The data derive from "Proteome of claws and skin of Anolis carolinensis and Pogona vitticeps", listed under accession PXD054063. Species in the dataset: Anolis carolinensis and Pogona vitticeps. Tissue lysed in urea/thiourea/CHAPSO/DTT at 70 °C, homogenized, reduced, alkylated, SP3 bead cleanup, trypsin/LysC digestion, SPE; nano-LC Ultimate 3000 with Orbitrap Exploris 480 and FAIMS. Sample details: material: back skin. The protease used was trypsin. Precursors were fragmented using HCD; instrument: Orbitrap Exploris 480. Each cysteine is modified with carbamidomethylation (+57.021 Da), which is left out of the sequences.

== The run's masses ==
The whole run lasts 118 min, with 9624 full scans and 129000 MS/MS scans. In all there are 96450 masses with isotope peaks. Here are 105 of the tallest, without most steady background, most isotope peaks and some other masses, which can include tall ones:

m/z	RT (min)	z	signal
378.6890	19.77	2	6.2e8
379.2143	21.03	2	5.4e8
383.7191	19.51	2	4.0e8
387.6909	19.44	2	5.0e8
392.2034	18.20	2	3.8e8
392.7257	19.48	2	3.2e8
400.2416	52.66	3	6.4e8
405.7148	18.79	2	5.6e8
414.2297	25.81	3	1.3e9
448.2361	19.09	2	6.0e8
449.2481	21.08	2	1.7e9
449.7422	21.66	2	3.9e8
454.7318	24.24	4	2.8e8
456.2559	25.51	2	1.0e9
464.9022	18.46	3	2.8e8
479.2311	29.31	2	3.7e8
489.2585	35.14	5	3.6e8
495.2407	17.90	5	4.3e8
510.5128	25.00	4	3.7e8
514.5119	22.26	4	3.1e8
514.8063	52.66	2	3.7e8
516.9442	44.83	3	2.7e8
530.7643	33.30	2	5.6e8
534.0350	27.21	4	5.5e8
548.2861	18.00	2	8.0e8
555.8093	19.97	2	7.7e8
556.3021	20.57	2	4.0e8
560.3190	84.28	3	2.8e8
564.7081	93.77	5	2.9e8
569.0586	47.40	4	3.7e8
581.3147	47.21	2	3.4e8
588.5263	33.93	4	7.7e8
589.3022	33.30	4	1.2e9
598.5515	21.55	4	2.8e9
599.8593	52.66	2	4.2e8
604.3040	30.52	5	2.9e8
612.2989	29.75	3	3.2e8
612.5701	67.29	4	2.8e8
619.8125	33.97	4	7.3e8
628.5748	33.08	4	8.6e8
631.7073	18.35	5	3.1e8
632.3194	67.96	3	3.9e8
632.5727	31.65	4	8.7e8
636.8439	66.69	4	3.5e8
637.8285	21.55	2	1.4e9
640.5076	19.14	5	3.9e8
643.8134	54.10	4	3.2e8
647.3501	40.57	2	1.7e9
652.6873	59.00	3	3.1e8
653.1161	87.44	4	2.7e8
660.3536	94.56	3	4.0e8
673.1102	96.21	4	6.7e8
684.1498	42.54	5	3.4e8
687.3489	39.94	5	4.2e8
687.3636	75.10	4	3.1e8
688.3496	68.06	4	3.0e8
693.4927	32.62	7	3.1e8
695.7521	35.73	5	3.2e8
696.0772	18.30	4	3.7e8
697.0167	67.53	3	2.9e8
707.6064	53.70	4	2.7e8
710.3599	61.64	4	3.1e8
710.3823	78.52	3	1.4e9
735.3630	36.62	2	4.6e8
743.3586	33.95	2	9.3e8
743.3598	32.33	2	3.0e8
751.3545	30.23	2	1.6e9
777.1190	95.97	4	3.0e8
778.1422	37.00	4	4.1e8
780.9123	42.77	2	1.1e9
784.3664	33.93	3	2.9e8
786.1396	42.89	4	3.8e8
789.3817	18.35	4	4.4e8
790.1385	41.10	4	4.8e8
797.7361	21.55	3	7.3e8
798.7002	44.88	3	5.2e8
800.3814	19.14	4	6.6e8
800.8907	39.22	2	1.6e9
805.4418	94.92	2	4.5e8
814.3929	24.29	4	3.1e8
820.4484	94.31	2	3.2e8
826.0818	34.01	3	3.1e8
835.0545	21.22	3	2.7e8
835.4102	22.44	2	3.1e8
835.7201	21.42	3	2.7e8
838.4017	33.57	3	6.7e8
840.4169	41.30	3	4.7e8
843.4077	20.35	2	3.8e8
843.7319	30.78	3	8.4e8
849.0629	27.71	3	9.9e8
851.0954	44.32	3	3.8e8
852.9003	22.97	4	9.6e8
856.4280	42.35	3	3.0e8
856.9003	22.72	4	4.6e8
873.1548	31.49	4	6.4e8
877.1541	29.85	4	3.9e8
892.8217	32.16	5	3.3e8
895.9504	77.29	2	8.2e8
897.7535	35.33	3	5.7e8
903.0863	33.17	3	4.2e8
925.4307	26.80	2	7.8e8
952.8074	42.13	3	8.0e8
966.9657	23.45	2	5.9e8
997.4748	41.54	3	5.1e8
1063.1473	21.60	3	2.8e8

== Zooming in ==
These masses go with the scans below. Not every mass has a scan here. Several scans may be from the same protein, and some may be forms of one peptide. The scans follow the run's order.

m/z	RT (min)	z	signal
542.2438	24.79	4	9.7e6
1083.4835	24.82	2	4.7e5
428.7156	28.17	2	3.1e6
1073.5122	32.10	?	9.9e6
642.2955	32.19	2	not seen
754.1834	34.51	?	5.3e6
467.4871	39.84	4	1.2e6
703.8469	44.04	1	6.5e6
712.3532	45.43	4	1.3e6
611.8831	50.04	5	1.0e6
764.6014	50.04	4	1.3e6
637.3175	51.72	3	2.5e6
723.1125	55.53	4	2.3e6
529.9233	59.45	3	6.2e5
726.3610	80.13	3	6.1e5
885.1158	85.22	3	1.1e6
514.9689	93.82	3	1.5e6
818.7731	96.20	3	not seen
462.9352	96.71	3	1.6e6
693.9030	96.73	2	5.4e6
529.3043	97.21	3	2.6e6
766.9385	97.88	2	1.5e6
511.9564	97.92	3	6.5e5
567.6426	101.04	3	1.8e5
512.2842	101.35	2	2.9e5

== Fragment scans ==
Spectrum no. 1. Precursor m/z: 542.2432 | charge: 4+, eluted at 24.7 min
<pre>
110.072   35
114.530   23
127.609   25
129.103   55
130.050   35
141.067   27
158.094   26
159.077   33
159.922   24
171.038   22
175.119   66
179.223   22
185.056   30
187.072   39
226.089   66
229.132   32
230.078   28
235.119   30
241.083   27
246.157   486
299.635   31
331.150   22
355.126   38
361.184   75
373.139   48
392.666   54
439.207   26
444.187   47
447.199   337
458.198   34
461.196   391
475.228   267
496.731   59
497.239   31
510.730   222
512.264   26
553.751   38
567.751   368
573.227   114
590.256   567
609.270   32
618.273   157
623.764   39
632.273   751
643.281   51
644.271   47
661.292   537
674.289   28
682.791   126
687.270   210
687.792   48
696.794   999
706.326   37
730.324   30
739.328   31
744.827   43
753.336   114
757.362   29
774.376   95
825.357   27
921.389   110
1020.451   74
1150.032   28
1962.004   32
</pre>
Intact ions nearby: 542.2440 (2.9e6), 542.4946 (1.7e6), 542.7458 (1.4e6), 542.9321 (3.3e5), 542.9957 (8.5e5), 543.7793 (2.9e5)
Likeliest peptide: GDRDENPHVNEELADNDAR
Match confidence: near certain, 99%
From: Annexin (ANXA1, A0ABM5FSE0)
Fragment matches: b12^2 = 696.794, b11^2 = 632.273, y5 = 590.256, y6 = 661.292, y2 = 246.157, b8^2 = 461.196, b10^2 = 567.751, y4 = 475.228, b9^2 = 510.730, b6 = 687.270, b5 = 573.227, b13^2 = 753.336, b8 = 921.389, y7 = 774.376, y3 = 361.184, b9 = 1020.451, y1 = 175.119, b7^2 = 392.666, y6-18 = 643.281, b12-18^2 = 687.792, NEE internal = 373.139, b4 = 444.187, y6-17 = 644.271, b13-17^2 = 744.827, b11-17^2 = 623.764, AD internal = 187.072, NEE-18 internal = 355.126, imm(H) = 110.072, y4-17 = 458.198, AD-28 internal = 159.077, y2-17 = 229.132, PH internal = 235.119, DN internal = 230.078, y1-17 = 158.094, y6^2 = 331.150

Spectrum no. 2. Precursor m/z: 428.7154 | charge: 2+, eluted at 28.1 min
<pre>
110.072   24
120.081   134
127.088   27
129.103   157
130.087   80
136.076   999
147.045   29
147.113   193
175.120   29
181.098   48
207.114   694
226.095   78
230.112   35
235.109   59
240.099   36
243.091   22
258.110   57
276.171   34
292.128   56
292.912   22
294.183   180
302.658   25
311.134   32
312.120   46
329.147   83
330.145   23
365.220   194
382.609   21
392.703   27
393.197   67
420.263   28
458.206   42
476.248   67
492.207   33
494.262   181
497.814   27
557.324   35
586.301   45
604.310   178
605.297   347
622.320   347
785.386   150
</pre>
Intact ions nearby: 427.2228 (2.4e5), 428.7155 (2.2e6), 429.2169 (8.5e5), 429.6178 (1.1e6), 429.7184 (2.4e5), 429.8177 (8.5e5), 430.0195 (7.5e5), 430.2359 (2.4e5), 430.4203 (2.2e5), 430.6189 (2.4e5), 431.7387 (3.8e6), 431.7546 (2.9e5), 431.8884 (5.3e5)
Likeliest peptide: AYQEAFK
Match confidence: near certain, 99%
From: Annexin (ANXA1, A0ABM5FSE0)
Fragment matches: imm(Y) = 136.076, a2 = 207.114, y5-17 = 605.297, y5 = 622.320, y3 = 365.220, y1 = 147.113, y4 = 494.262, y2 = 294.183, y5-18 = 604.310, y1-18 = 129.103, y6 = 785.386, imm(F) = 120.081, QEA internal = 329.147, y1-17 = 130.087, y6^2 = 393.197, y4-18 = 476.248, b2 = 235.109, QE internal = 258.110, YQ internal = 292.128, QE-18 internal = 240.099, QE-28 internal = 230.112, y2-18 = 276.171, b4 = 492.207, QEA-18 internal = 311.134, y5-18^2 = 302.658

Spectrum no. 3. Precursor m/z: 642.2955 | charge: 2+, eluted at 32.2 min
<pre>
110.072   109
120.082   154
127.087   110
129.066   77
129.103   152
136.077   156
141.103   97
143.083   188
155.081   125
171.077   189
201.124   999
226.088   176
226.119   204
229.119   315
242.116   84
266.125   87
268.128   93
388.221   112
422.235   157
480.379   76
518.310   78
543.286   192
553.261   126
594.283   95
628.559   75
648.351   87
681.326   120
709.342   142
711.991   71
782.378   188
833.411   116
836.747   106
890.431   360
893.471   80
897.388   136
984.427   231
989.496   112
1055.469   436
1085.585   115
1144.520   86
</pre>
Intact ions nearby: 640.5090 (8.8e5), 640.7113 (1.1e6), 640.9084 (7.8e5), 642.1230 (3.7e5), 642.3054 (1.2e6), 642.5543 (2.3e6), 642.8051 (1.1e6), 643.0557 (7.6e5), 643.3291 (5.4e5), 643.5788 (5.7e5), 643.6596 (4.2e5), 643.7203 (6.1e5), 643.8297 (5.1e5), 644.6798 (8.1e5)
Likeliest peptide: DIASDTSGDFQK
Match confidence: near certain, 99%
From: Annexin (ANXA1, A0ABM5FSE0)
Fragment matches: a2 = 201.124, y10 = 1055.469, b2 = 229.119, y9 = 984.427, y7 = 782.378, y3 = 422.235, imm(F) = 120.082, y1-18 = 129.103, y8 = 897.388, y6 = 681.326, y5 = 594.283

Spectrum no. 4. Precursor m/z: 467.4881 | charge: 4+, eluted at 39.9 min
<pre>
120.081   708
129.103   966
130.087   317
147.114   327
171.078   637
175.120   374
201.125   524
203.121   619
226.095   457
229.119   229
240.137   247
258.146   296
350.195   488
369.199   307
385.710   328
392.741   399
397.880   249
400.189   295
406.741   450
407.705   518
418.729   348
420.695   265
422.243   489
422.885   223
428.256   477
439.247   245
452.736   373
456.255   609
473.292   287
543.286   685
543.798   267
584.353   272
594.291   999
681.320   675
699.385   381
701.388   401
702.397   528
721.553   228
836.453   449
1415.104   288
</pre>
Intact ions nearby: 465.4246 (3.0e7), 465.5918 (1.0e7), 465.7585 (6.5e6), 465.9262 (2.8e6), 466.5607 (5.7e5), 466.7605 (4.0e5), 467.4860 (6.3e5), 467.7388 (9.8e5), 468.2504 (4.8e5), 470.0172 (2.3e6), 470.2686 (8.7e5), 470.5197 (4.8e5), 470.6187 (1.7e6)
Against scan 3, this peptide measures about 583.35 Da heavier. The peaks in common include scan 3's y3, y5 and y6.
Likeliest peptide: RDLAKDIASDTSGDFQK
Match confidence: near certain, 99%
From: Annexin (ANXA1, A0ABM5FSE0)
Fragment matches: y5 = 594.291, y1-18 = 129.103, imm(F) = 120.081, b10^2 = 543.286, y6 = 681.320, b4 = 456.255, y3 = 422.243, b6^2 = 350.195, DLAK internal = 428.256, b7^2 = 406.741, b6 = 699.385, y1 = 147.114, y1-17 = 130.087, y2-17 = 258.146, b5 = 584.353

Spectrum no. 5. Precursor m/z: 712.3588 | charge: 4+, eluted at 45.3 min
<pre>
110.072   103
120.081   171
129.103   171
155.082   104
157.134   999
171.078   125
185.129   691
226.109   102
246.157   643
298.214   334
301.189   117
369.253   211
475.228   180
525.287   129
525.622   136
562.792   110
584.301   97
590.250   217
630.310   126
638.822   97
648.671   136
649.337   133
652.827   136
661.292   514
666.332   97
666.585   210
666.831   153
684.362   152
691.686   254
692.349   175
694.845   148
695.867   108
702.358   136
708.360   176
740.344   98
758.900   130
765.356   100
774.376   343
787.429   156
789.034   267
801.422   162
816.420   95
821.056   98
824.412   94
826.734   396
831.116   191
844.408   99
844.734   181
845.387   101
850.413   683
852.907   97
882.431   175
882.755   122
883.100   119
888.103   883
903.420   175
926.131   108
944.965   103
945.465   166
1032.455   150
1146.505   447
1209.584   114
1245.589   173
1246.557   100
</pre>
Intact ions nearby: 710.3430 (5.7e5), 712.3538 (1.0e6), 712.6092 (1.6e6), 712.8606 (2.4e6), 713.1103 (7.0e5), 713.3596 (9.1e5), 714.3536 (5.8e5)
Compared with scan 1, this peptide measures about 680.46 Da heavier. Recurring here: that scan's y2, y4, y5, y6 and y7. Moved by the same mass, divided by the ion's charge: that scan's b8^2 to 801.422 (b15^2 here).
Likeliest peptide: ALLALAKGDRDENPHVNEELADNDAR
Match confidence: near certain, 99%
From: Annexin (ANXA1, A0ABM5FSE0)
Fragment matches: a2 = 157.134, y24^3 = 888.103, b2 = 185.129, y23^3 = 850.413, y2 = 246.157, y6 = 661.292, y10 = 1146.505, y22^3 = 826.734, y7 = 774.376, b3 = 298.214, y21^3 = 789.034, b19^3 = 691.686, y5 = 590.250, b4 = 369.253, y24^4 M+1 = 666.585, y4 = 475.228, y8 = 903.420, y11 = 1245.589, b15^2 = 801.422, y24^4 M+2 = 666.831, y9 = 1032.455, b18^3 = 648.671, imm(H) = 110.072, y20^3 = 765.356, y13^2 = 740.344, y24^4 = 666.332

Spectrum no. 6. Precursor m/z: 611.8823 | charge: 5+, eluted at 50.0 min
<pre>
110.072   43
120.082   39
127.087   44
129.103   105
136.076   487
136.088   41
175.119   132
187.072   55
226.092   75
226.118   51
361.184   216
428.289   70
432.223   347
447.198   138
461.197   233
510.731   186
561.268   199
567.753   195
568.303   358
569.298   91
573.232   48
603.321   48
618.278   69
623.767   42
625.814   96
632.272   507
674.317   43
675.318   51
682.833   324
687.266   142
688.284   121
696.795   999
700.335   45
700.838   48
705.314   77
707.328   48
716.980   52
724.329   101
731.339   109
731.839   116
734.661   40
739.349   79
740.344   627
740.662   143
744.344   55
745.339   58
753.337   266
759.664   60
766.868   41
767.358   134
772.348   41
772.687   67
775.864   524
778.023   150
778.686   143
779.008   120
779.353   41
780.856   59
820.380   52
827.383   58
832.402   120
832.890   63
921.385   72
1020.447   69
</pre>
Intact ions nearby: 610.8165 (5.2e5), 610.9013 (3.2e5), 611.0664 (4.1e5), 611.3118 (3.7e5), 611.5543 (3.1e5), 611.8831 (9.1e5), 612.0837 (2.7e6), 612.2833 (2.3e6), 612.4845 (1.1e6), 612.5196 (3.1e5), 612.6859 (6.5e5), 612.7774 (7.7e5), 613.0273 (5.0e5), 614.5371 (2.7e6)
Against scan 1, the neutral mass is about 889.43 Da heavier. The peaks in common include that scan's b8^2, b9, b9^2, b10^2, b11^2, b12^2, b13^2 and y1. Moved by the same mass, divided by the ion's charge: that scan's y6^2 to 775.864 (y14^2 here).
Likeliest peptide: GDRDENPHVNEELADNDARALYEAGER
Match confidence: near certain, 99%
From: Annexin (ANXA1, A0ABM5FSE0)
Fragment matches: b12^2 = 696.795, y13^2 = 740.344, y14^2 = 775.864, b11^2 = 632.272, imm(Y) = 136.076, y10^2 = 568.303, y4 = 432.223, y12^2 = 682.833, b13^2 = 753.337, b8^2 = 461.197, y3 = 361.184, y5 = 561.268, b10^2 = 567.753, b9^2 = 510.731, b21^3 = 778.023, b6 = 687.266, y14-17^2 = 767.358, y1 = 175.119, b12-17^2 = 688.284, y15^2 = 832.402, y13-17^2 = 731.839, y13-18^2 = 731.339, y6 = 724.329, y11^2 = 625.814, b8 = 921.385, b9 = 1020.447, b13-18^2 = 744.344, AD internal = 187.072, y7-17 = 820.380, b5 = 573.232, y12-17^2 = 674.317, imm(H) = 110.072, b11-17^2 = 623.767, y14-18^2 = 766.868

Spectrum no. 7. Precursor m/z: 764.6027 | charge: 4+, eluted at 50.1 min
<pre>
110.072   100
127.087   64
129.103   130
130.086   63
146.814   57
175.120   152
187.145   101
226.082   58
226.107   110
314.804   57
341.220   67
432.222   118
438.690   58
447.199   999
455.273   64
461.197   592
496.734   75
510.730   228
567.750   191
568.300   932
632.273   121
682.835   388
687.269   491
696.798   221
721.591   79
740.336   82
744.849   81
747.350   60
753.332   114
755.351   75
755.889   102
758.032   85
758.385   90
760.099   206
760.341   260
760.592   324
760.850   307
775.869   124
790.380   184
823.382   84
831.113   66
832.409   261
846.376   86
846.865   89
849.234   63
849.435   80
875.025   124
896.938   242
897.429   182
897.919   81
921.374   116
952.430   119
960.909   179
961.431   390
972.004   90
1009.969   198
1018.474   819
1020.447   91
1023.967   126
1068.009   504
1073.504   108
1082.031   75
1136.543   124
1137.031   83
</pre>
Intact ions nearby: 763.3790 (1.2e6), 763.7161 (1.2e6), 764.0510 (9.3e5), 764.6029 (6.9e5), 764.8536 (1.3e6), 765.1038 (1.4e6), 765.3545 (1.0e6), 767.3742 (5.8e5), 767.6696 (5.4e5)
Same neutral mass as scan 6, at another charge and at about the same time. Recurring here: that scan's b13^2, y1, y4, y10^2, y12^2, y13^2, y14^2 and y15^2.
Likeliest peptide: GDRDENPHVNEELADNDARALYEAGER
Match confidence: near certain, 99%
From: Annexin (ANXA1, A0ABM5FSE0)
Fragment matches: y10^2 = 568.300, y18^2 = 1018.474, b8^2 = 461.197, y19^2 = 1068.009, b6 = 687.269, y12^2 = 682.835, precursor-17^4 M+1 = 760.592, y15^2 = 832.409, precursor-17^4 = 760.341, y16^2 = 896.938, b9^2 = 510.730, b12^2 = 696.798, precursor-18^4 = 760.099, y18-17^2 = 1009.969, b10^2 = 567.750, y21^3 = 790.380, b17^2 = 960.909, y1 = 175.120, y20^2 = 1136.543, y14^2 = 775.869, b11^2 = 632.273, y17-18^2 = 952.430, y4 = 432.222, b8 = 921.374, b13^2 = 753.332, imm(H) = 110.072, b9 = 1020.447, b15^2 = 846.376, y20^3 = 758.032, y13^2 = 740.336, y25^4 = 721.591

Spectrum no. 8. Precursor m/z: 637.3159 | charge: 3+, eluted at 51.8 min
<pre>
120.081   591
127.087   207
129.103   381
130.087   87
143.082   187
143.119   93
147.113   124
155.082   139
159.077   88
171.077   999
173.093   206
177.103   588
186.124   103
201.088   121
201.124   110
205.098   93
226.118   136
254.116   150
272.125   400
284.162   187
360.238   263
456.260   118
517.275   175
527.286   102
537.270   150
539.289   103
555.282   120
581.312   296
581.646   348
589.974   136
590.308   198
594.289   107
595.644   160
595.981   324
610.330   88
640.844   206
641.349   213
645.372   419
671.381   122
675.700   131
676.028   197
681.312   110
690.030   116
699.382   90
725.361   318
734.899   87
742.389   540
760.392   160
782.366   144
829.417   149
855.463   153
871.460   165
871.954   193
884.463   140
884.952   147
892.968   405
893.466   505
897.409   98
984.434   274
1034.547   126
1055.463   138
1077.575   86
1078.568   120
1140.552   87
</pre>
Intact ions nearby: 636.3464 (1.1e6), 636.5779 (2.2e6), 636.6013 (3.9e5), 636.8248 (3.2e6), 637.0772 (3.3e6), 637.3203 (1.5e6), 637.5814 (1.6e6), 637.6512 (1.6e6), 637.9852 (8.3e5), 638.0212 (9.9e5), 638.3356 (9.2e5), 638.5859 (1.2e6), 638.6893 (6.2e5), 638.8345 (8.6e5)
Against scan 4, the neutral mass is about 43.00 Da heavier. The peaks in common include scan 4's b4, y1, y5 and y6. Moved by the same mass: scan 4's b6 to 742.389.
Likeliest peptide: RDLAK(+43.01)DIASDTSGDFQK
Match confidence: very likely, 90%
From: Annexin (ANXA1, A0ABM5FSE0)
Fragment matches: imm(F) = 120.081, b6 = 742.389, y1-18 = 129.103, b6-17 = 725.361, y9 = 984.434, b7 = 855.463, y4 = 537.270, y7 = 782.366, y10 = 1055.463, y1 = 147.113, b4 = 456.260, y6 = 681.312, y5 = 594.289, y8 = 897.409, b5-17 = 610.330, y1-17 = 130.087

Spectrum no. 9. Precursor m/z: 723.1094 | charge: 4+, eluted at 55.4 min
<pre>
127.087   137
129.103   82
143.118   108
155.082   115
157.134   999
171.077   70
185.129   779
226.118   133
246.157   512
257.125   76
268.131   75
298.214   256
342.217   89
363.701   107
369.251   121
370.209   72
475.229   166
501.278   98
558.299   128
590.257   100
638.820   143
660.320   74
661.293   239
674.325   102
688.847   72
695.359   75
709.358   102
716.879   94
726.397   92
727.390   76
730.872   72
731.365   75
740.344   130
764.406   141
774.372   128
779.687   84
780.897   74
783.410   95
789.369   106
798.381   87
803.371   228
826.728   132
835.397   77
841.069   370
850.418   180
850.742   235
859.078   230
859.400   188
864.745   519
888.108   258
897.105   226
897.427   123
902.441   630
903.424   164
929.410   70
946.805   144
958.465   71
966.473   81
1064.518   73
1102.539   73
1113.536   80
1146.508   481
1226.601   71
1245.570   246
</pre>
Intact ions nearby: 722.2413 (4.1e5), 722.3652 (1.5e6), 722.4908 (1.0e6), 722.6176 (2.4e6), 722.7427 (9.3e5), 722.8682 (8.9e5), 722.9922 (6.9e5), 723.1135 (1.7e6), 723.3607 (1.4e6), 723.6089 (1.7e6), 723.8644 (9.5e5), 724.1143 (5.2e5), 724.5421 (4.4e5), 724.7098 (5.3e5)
Relative to scan 5, the neutral mass is about 43.00 Da heavier. Shared peaks include that scan's y4, y5, y6, y7, y8, y10, y11 and y13^2. Shifted by that mass, divided by the ion's charge: scan 5's y20^3 to 779.687, y21^3 to 803.371, y22^3 to 841.069, y23^3 to 864.745, y24^3 to 902.441.
Likeliest peptide: ALLALAK(+43.01)GDRDENPHVNEELADNDAR
Match confidence: likely, 80%
From: Annexin (ANXA1, A0ABM5FSE0), if the peptide is right
Fragment matches: a2 = 157.134, b2 = 185.129, y24^3 = 902.441, y23^3 = 864.745, y2 = 246.157, y10 = 1146.508, y22^3 = 841.069, b3 = 298.214, y11 = 1245.570, y6 = 661.293, y21^3 = 803.371, y4 = 475.229, y8 = 903.424, y13^2 = 740.344, y7 = 774.372, b4 = 369.251, y5 = 590.257, y20^3 = 779.687

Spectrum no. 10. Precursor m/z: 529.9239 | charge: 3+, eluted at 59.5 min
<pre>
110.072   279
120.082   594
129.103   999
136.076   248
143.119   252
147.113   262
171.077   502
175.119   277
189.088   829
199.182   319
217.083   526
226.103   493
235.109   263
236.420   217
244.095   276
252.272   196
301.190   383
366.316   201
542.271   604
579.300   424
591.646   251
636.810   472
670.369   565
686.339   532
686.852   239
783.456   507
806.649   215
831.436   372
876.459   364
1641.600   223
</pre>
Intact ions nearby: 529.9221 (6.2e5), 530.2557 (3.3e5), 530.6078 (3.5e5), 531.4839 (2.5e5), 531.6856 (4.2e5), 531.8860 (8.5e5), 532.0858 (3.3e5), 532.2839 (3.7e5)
Likeliest peptide: SEVDMNEIKGFYR
Match confidence: near certain, 99%
From: Annexin (ANXA1, A0ABM5FSE0)
Fragment matches: a2 = 189.088, y4 = 542.271, imm(F) = 120.082, y5 = 670.369, y11^2 = 686.339, b2 = 217.083, y6 = 783.456, y10^2 = 636.810, y9^2 = 579.300, y1 = 175.119, NE internal = 244.095, imm(Y) = 136.076

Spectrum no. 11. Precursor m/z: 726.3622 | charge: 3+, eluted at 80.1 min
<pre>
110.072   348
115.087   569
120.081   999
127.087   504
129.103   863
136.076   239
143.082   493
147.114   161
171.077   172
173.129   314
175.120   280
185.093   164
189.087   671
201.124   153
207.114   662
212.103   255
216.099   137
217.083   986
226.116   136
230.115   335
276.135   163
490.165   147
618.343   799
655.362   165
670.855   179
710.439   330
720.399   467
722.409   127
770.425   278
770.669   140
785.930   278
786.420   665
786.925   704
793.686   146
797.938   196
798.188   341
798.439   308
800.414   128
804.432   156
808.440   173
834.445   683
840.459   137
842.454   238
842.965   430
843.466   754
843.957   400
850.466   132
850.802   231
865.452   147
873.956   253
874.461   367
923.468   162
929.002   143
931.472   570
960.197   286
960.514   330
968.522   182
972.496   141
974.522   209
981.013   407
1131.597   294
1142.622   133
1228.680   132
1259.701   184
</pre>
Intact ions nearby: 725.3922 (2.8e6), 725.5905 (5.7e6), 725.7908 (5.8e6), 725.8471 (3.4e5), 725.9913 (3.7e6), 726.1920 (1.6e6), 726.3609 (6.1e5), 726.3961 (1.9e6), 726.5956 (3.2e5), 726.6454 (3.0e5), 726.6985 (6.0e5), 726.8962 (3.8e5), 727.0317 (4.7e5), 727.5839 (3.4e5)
Relative to scan 10, the neutral mass is about 589.31 Da heavier. Recurring here: that scan's b2. Moved by the same mass, divided by the ion's charge: scan 10's y4 to 1131.597 (y9 here), y5 to 1259.701 (y10 here), y9^2 to 873.956 (y14^2 here), y10^2 to 931.472 (y15^2 here), y11^2 to 981.013 (y16^2 here).
Likeliest peptide: SEVDMNEIKGFYRQLYGK
Match confidence: very likely, 90%
From: Annexin (ANXA1, A0ABM5FSE0)
Fragment matches: imm(F) = 120.081, b2 = 217.083, y1-18 = 129.103, a2 = 189.087, y15^2 = 931.472, y16^2 = 981.013, y14^2 M+1 = 874.461, y9 = 1131.597, y14^2 = 873.956, imm(Y) = 136.076, y10 = 1259.701, y13^2 = 808.440, y1 = 147.114, DMNE internal = 490.165, y14-17^2 = 865.452, y16-17^2 = 972.496

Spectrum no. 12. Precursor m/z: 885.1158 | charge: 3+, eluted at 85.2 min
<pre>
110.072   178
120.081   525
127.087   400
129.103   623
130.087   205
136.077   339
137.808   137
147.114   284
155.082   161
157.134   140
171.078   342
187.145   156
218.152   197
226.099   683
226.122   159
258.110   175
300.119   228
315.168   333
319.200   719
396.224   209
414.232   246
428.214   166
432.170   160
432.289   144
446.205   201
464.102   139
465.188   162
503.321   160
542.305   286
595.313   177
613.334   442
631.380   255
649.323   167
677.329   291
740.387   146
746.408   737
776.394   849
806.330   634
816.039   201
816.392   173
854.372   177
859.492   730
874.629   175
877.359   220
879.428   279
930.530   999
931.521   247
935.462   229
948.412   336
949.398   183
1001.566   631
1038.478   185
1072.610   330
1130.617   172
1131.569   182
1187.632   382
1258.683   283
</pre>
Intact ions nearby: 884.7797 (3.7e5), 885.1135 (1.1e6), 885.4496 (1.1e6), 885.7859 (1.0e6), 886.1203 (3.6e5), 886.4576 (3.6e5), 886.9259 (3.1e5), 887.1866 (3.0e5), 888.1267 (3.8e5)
Likeliest peptide: VGSAVQAYPSFNSSADAAALDQAITAK
Match confidence: near certain, 99%
From: Annexin (ANXA1, A0ABM5FSE0)
Fragment matches: y9 = 930.530, b8 = 776.394, y7 = 746.408, y8 = 859.492, y3 = 319.200, y10 = 1001.566, a2 = 129.103, imm(F) = 120.081, b7 = 613.334, y12 = 1187.632, imm(Y) = 136.077, b4 = 315.168, y11 = 1072.610, y1 = 147.114, y6 = 631.380, b5 = 414.232, b5-18 = 396.224, y1-17 = 130.087, PSFN internal = 446.205, y2 = 218.152, ADA internal = 258.110, ALDQ internal = 428.214, y5 = 503.321, b3-18 = 226.122, y4 = 432.289

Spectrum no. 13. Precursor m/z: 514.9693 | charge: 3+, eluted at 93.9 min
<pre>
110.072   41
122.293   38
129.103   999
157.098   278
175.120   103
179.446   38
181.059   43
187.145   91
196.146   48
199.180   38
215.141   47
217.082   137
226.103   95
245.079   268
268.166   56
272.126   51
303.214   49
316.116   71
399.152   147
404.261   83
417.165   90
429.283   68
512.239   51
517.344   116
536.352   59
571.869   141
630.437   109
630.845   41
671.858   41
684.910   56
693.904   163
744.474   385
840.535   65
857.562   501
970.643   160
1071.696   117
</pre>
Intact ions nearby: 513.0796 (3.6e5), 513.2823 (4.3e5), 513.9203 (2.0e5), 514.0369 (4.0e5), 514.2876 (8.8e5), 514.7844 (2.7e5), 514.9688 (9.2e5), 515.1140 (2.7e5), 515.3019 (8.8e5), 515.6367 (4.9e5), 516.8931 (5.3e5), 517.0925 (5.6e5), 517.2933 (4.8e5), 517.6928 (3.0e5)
Likeliest peptide: GVDEATIINLLTKR
Match confidence: near certain, 99%
From: Annexin (ANXA1, A0ABM5FSE0)
Fragment matches: a2 = 129.103, y7 = 857.562, y6 = 744.474, b2 = 157.098, DE internal = 245.079, y12^2 = 693.904, y8 = 970.643, y10^2 = 571.869, DE-28 internal = 217.082, y9 = 1071.696, y4 = 517.344, y5 = 630.437, y1 = 175.120, TI-28 internal = 187.145, DEAT internal = 417.165, y3 = 404.261, DEA internal = 316.116, y7^2 = 429.283, y7-17 = 840.535, y9^2 = 536.352, b3 = 272.126, y2 = 303.214, TI internal = 215.141

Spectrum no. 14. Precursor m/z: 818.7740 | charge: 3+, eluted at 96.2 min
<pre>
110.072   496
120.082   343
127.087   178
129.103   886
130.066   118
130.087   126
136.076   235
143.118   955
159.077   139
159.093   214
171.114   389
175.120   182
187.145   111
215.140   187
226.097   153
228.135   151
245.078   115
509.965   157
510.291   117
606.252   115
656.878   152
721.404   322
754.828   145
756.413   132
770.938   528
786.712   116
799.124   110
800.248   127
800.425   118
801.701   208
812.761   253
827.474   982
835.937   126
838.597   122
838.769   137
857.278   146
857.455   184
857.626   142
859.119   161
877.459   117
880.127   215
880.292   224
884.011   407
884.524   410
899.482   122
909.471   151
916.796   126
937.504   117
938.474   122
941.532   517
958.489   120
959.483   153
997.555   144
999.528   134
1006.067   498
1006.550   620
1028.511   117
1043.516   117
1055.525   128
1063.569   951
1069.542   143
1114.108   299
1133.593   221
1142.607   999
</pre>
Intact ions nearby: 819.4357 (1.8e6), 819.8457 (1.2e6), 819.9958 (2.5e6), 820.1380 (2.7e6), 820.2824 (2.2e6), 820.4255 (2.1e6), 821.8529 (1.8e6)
Likeliest peptide: GLGTDEDILVEILASRNNQQIR
Match confidence: near certain, 99%
From: Annexin (ANXA1, A0ABM5FSE0)
Fragment matches: y20^2 = 1142.607, y14^2 = 827.474, a2 = 143.118, y18^2 = 1063.569, y13^2 = 770.938, y16^2 = 941.532, y17^2 = 1006.067, y15^2 = 884.011, b2 = 171.114, y12^2 = 721.404, y19^2 = 1114.108, precursor-18^3 = 812.761, y20-18^2 = 1133.593, y1 = 175.120, y11^2 = 656.878, b3 = 228.135, y17-17^2 = 997.555, y9-17 = 1069.542, GT internal = 159.077, DE internal = 245.078

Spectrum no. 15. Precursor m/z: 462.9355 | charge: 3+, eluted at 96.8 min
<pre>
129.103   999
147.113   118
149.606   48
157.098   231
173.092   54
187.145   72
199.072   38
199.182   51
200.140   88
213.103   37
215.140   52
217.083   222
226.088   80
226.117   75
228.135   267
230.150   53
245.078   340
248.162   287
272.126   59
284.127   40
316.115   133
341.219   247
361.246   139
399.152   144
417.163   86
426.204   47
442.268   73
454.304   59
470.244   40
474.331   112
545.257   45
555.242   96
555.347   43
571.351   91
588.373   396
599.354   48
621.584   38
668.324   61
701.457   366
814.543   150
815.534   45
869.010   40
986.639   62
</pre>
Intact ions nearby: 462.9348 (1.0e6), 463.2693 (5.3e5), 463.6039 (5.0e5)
Compared with scan 13, the neutral mass is about 156.10 Da lighter. The peaks in common include that scan's b2 and b3. Shifted by that mass: scan 13's y2 to 147.113 (y1 here), y3 to 248.162 (y2 here), y4 to 361.246 (y3 here), y5 to 474.331 (y4 here), y6 to 588.373 (y5 here).
Likeliest peptide: GVDEATIINLLTK
Match confidence: near certain, 99%
From: Annexin (ANXA1, A0ABM5FSE0)
Fragment matches: a2 = 129.103, y5 = 588.373, y6 = 701.457, DE internal = 245.078, y2 = 248.162, IN internal = 228.135, IIN internal = 341.219, b2 = 157.098, DE-28 internal = 217.083, y7 = 814.543, y3 = 361.246, DEA internal = 316.115, y1 = 147.113, y4 = 474.331, b6-18 = 555.242, y5-17 = 571.351, IN-28 internal = 200.140, DEAT internal = 417.163, TIIN internal = 442.268, TI-28 internal = 187.145, b7-18 = 668.324, b3 = 272.126, IINL internal = 454.304, AT internal = 173.092, y2-18 = 230.150, TI internal = 215.140

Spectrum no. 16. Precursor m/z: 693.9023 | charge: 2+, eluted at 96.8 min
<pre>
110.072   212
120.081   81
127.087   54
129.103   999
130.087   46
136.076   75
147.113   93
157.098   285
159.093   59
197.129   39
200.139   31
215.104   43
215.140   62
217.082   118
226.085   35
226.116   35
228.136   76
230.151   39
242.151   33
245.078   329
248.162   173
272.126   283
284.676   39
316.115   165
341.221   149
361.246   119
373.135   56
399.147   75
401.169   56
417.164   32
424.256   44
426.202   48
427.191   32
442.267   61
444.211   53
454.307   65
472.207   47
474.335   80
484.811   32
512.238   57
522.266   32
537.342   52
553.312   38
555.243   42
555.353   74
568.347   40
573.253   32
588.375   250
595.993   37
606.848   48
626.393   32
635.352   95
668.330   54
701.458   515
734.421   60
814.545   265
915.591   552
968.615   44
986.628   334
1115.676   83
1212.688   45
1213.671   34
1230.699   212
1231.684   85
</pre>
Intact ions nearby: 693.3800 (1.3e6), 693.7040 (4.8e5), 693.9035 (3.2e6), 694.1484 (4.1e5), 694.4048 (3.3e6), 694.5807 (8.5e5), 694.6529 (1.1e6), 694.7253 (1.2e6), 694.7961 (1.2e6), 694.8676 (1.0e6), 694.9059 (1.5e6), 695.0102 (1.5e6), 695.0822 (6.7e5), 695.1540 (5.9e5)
The same neutral mass as scan 15, at another charge and at about the same time. Shared peaks include that scan's b3, y1, y2, y3, y4, y5, y6 and y7.
Likeliest peptide: GVDEATIINLLTK
Match confidence: near certain, 99%
From: Annexin (ANXA1, A0ABM5FSE0)
Fragment matches: a2 = 129.103, y8 = 915.591, y6 = 701.458, y9 = 986.628, DE internal = 245.078, b2 = 157.098, b3 = 272.126, y7 = 814.545, y5 = 588.375, y11 = 1230.699, y2 = 248.162, DEA internal = 316.115, IIN internal = 341.221, y3 = 361.246, DE-28 internal = 217.082, y1 = 147.113, y10 = 1115.676, y4 = 474.335, IN internal = 228.136, IINL internal = 454.307, TI internal = 215.140, TIIN internal = 442.267, b4 = 401.169, b7-18 = 668.330, a5 = 444.211, y11-18^2 = 606.848, b5 = 472.207, y1-17 = 130.087, y11-18 = 1212.688, y9-18 = 968.615, VD internal = 215.104, b6-18 = 555.243, y2-18 = 230.151, TI-18 internal = 197.129, y11-17 = 1213.671, y9-18^2 = 484.811, DEAT internal = 417.164, b6 = 573.253, IN-28 internal = 200.139

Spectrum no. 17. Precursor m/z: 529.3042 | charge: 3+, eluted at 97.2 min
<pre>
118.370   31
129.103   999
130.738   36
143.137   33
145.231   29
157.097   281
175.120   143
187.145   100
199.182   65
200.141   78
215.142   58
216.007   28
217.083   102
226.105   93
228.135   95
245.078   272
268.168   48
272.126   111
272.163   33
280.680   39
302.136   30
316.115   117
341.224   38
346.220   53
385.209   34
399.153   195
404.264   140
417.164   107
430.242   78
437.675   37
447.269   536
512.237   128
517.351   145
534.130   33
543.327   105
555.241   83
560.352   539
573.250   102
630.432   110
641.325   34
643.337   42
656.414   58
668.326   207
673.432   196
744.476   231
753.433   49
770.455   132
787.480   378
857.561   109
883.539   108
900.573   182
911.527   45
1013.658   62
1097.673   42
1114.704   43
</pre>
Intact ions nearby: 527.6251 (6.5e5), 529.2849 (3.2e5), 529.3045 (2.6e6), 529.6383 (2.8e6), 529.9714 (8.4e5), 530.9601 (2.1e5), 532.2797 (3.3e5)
Against scan 13, the neutral mass is about 43.00 Da heavier. Recurring here: scan 13's b2, b3 and y1. Shifted by that mass: scan 13's y2 to 346.220, y3 to 447.269, y4 to 560.352, y5 to 673.432, y6 to 787.480.
Likeliest peptide: GVDEATIINLLTK(+43.01)R
Match confidence: very likely, 90%
From: Annexin (ANXA1, A0ABM5FSE0)
Fragment matches: a2 = 129.103, y4 = 560.352, y3 = 447.269, y6 = 787.480, b2 = 157.097, DE internal = 245.078, b7-18 = 668.326, y5 = 673.432, y7 = 900.573, y1 = 175.120, y6-17 = 770.455, DEA internal = 316.115, b3 = 272.126, y7-17 = 883.539, DEAT internal = 417.164, y4-17 = 543.327, DE-28 internal = 217.083, b6 = 573.250, IN internal = 228.135, b6-18 = 555.241, y3-17 = 430.242, IN-28 internal = 200.141, y8 = 1013.658, y5-17 = 656.414, y2 = 346.220, y9 = 1114.704, y9-17 = 1097.673, y4^2 = 280.680, y4-17^2 = 272.163, EAT internal = 302.136

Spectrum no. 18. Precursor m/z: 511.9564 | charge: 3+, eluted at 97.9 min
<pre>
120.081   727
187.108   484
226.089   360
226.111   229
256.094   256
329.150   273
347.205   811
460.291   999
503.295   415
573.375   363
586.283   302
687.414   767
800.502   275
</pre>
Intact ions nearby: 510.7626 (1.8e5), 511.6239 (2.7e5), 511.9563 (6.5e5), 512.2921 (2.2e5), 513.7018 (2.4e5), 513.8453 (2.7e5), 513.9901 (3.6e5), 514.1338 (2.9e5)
Likeliest peptide: GTDVNVFINILATR with an M+1 precursor
Match confidence: very likely, 90%
From: Annexin (ANXA1, A0ABM5FSE0)
Fragment matches: y4 = 460.291, y3 = 347.205, y6 = 687.414, imm(F) = 120.081, y5 = 573.375, b6 = 586.283, y7 = 800.502, b3-18 = 256.094

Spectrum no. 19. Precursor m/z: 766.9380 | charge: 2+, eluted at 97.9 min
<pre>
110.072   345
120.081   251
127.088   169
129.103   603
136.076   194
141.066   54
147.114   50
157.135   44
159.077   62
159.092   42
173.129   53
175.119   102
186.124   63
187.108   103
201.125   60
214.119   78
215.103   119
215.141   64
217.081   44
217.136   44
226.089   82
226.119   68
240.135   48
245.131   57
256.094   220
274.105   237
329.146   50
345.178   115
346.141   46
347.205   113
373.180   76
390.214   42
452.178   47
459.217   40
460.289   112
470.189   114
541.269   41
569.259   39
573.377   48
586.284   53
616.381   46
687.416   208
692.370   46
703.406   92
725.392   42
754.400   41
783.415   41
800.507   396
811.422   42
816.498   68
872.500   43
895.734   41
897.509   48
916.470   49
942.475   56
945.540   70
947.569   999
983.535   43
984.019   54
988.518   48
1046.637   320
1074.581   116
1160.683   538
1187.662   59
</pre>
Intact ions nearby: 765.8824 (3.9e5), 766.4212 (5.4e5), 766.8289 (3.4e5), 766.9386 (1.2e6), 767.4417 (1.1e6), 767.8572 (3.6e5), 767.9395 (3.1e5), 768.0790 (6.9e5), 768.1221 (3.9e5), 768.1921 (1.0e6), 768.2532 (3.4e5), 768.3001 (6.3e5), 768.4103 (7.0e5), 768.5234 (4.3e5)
Likeliest peptide: GTDVNVFINILATR
Match confidence: very likely, 90%
From: Annexin (ANXA1, A0ABM5FSE0)
Fragment matches: y8 = 947.569, y10 = 1160.683, y7 = 800.507, y9 = 1046.637, imm(F) = 120.081, b3 = 274.105, b3-18 = 256.094, y6 = 687.416, DV internal = 215.103, b5-17 = 470.189, y3 = 347.205, y4 = 460.289, DV-28 internal = 187.108, y1 = 175.119, VN internal = 214.119, VN-28 internal = 186.124, b2 = 159.077, b9-18 = 942.475, b2-18 = 141.066, b6 = 586.284, DVN internal = 329.146, y5 = 573.377, TD internal = 217.081, b6-17 = 569.259

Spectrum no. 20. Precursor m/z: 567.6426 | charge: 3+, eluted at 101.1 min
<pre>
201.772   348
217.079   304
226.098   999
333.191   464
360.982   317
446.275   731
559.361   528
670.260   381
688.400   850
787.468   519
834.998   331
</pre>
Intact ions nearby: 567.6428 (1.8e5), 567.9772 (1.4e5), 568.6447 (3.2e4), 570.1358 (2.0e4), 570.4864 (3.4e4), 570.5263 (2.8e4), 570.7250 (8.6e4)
Likeliest peptide: GLGTDEDILVEILASR
Match confidence: very likely, 90%
From: Annexin (ANXA1, A0ABM5FSE0)
Fragment matches: y6 = 688.400, y4 = 446.275, y5 = 559.361, y7 = 787.468, y3 = 333.191, b7-18 = 670.260

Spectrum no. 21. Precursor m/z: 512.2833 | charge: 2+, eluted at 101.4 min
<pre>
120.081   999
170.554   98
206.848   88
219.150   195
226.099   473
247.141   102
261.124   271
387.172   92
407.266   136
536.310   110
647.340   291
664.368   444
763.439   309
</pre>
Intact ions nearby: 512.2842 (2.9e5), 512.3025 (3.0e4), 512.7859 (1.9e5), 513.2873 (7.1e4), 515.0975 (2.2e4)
Likeliest peptide: (+42.01)-AFVQEFLK
Match confidence: very likely, 90%
From: Annexin (ANXA1, A0ABM5FSE0)
Fragment matches: imm(F) = 120.081, y5 = 664.368, y6 = 763.439, y5-17 = 647.340, b2 = 261.124, y3 = 407.266, y4 = 536.310

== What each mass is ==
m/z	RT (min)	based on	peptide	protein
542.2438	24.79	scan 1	GDRDENPHVNEELADNDAR	ANXA1
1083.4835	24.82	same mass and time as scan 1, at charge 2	GDRDENPHVNEELADNDAR	ANXA1
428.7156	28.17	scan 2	AYQEAFK	ANXA1
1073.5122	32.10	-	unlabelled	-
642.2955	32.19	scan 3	DIASDTSGDFQK	ANXA1
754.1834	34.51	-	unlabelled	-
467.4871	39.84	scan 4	RDLAKDIASDTSGDFQK	ANXA1
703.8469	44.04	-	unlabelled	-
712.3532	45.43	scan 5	ALLALAKGDRDENPHVNEELADNDAR	ANXA1
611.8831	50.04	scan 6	GDRDENPHVNEELADNDARALYEAGER	ANXA1
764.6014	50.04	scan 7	GDRDENPHVNEELADNDARALYEAGER	ANXA1
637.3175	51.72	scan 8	RDLAK(+43.01)DIASDTSGDFQK	ANXA1
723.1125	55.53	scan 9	ALLALAK(+43.01)GDRDENPHVNEELADNDAR (uncertain)	ANXA1, if the peptide is right
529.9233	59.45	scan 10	SEVDMNEIKGFYR	ANXA1
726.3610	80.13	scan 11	SEVDMNEIKGFYRQLYGK	ANXA1
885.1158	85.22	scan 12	VGSAVQAYPSFNSSADAAALDQAITAK	ANXA1
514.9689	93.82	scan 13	GVDEATIINLLTKR	ANXA1
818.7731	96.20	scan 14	GLGTDEDILVEILASRNNQQIR	ANXA1
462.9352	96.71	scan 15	GVDEATIINLLTK	ANXA1
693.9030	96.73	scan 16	GVDEATIINLLTK	ANXA1
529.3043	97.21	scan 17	GVDEATIINLLTK(+43.01)R	ANXA1
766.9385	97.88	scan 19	GTDVNVFINILATR	ANXA1
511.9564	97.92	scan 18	GTDVNVFINILATR with an M+1 precursor	ANXA1
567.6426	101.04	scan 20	GLGTDEDILVEILASR	ANXA1
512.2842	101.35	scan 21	(+42.01)-AFVQEFLK	ANXA1

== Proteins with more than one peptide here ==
- Scans 1, 2, 3, 4, 5, 6, 7, 8, 10, 11, 12, 13, 14, 15, 16, 17, 18, 19, 20 and 21: 15 peptides of Annexin (ANXA1, A0ABM5FSE0). These scans cover residues 2-9, 27-67, 124-145, 150-207, 210-223 and 299-316 of its 342 residues. Scan 9 may belong here too.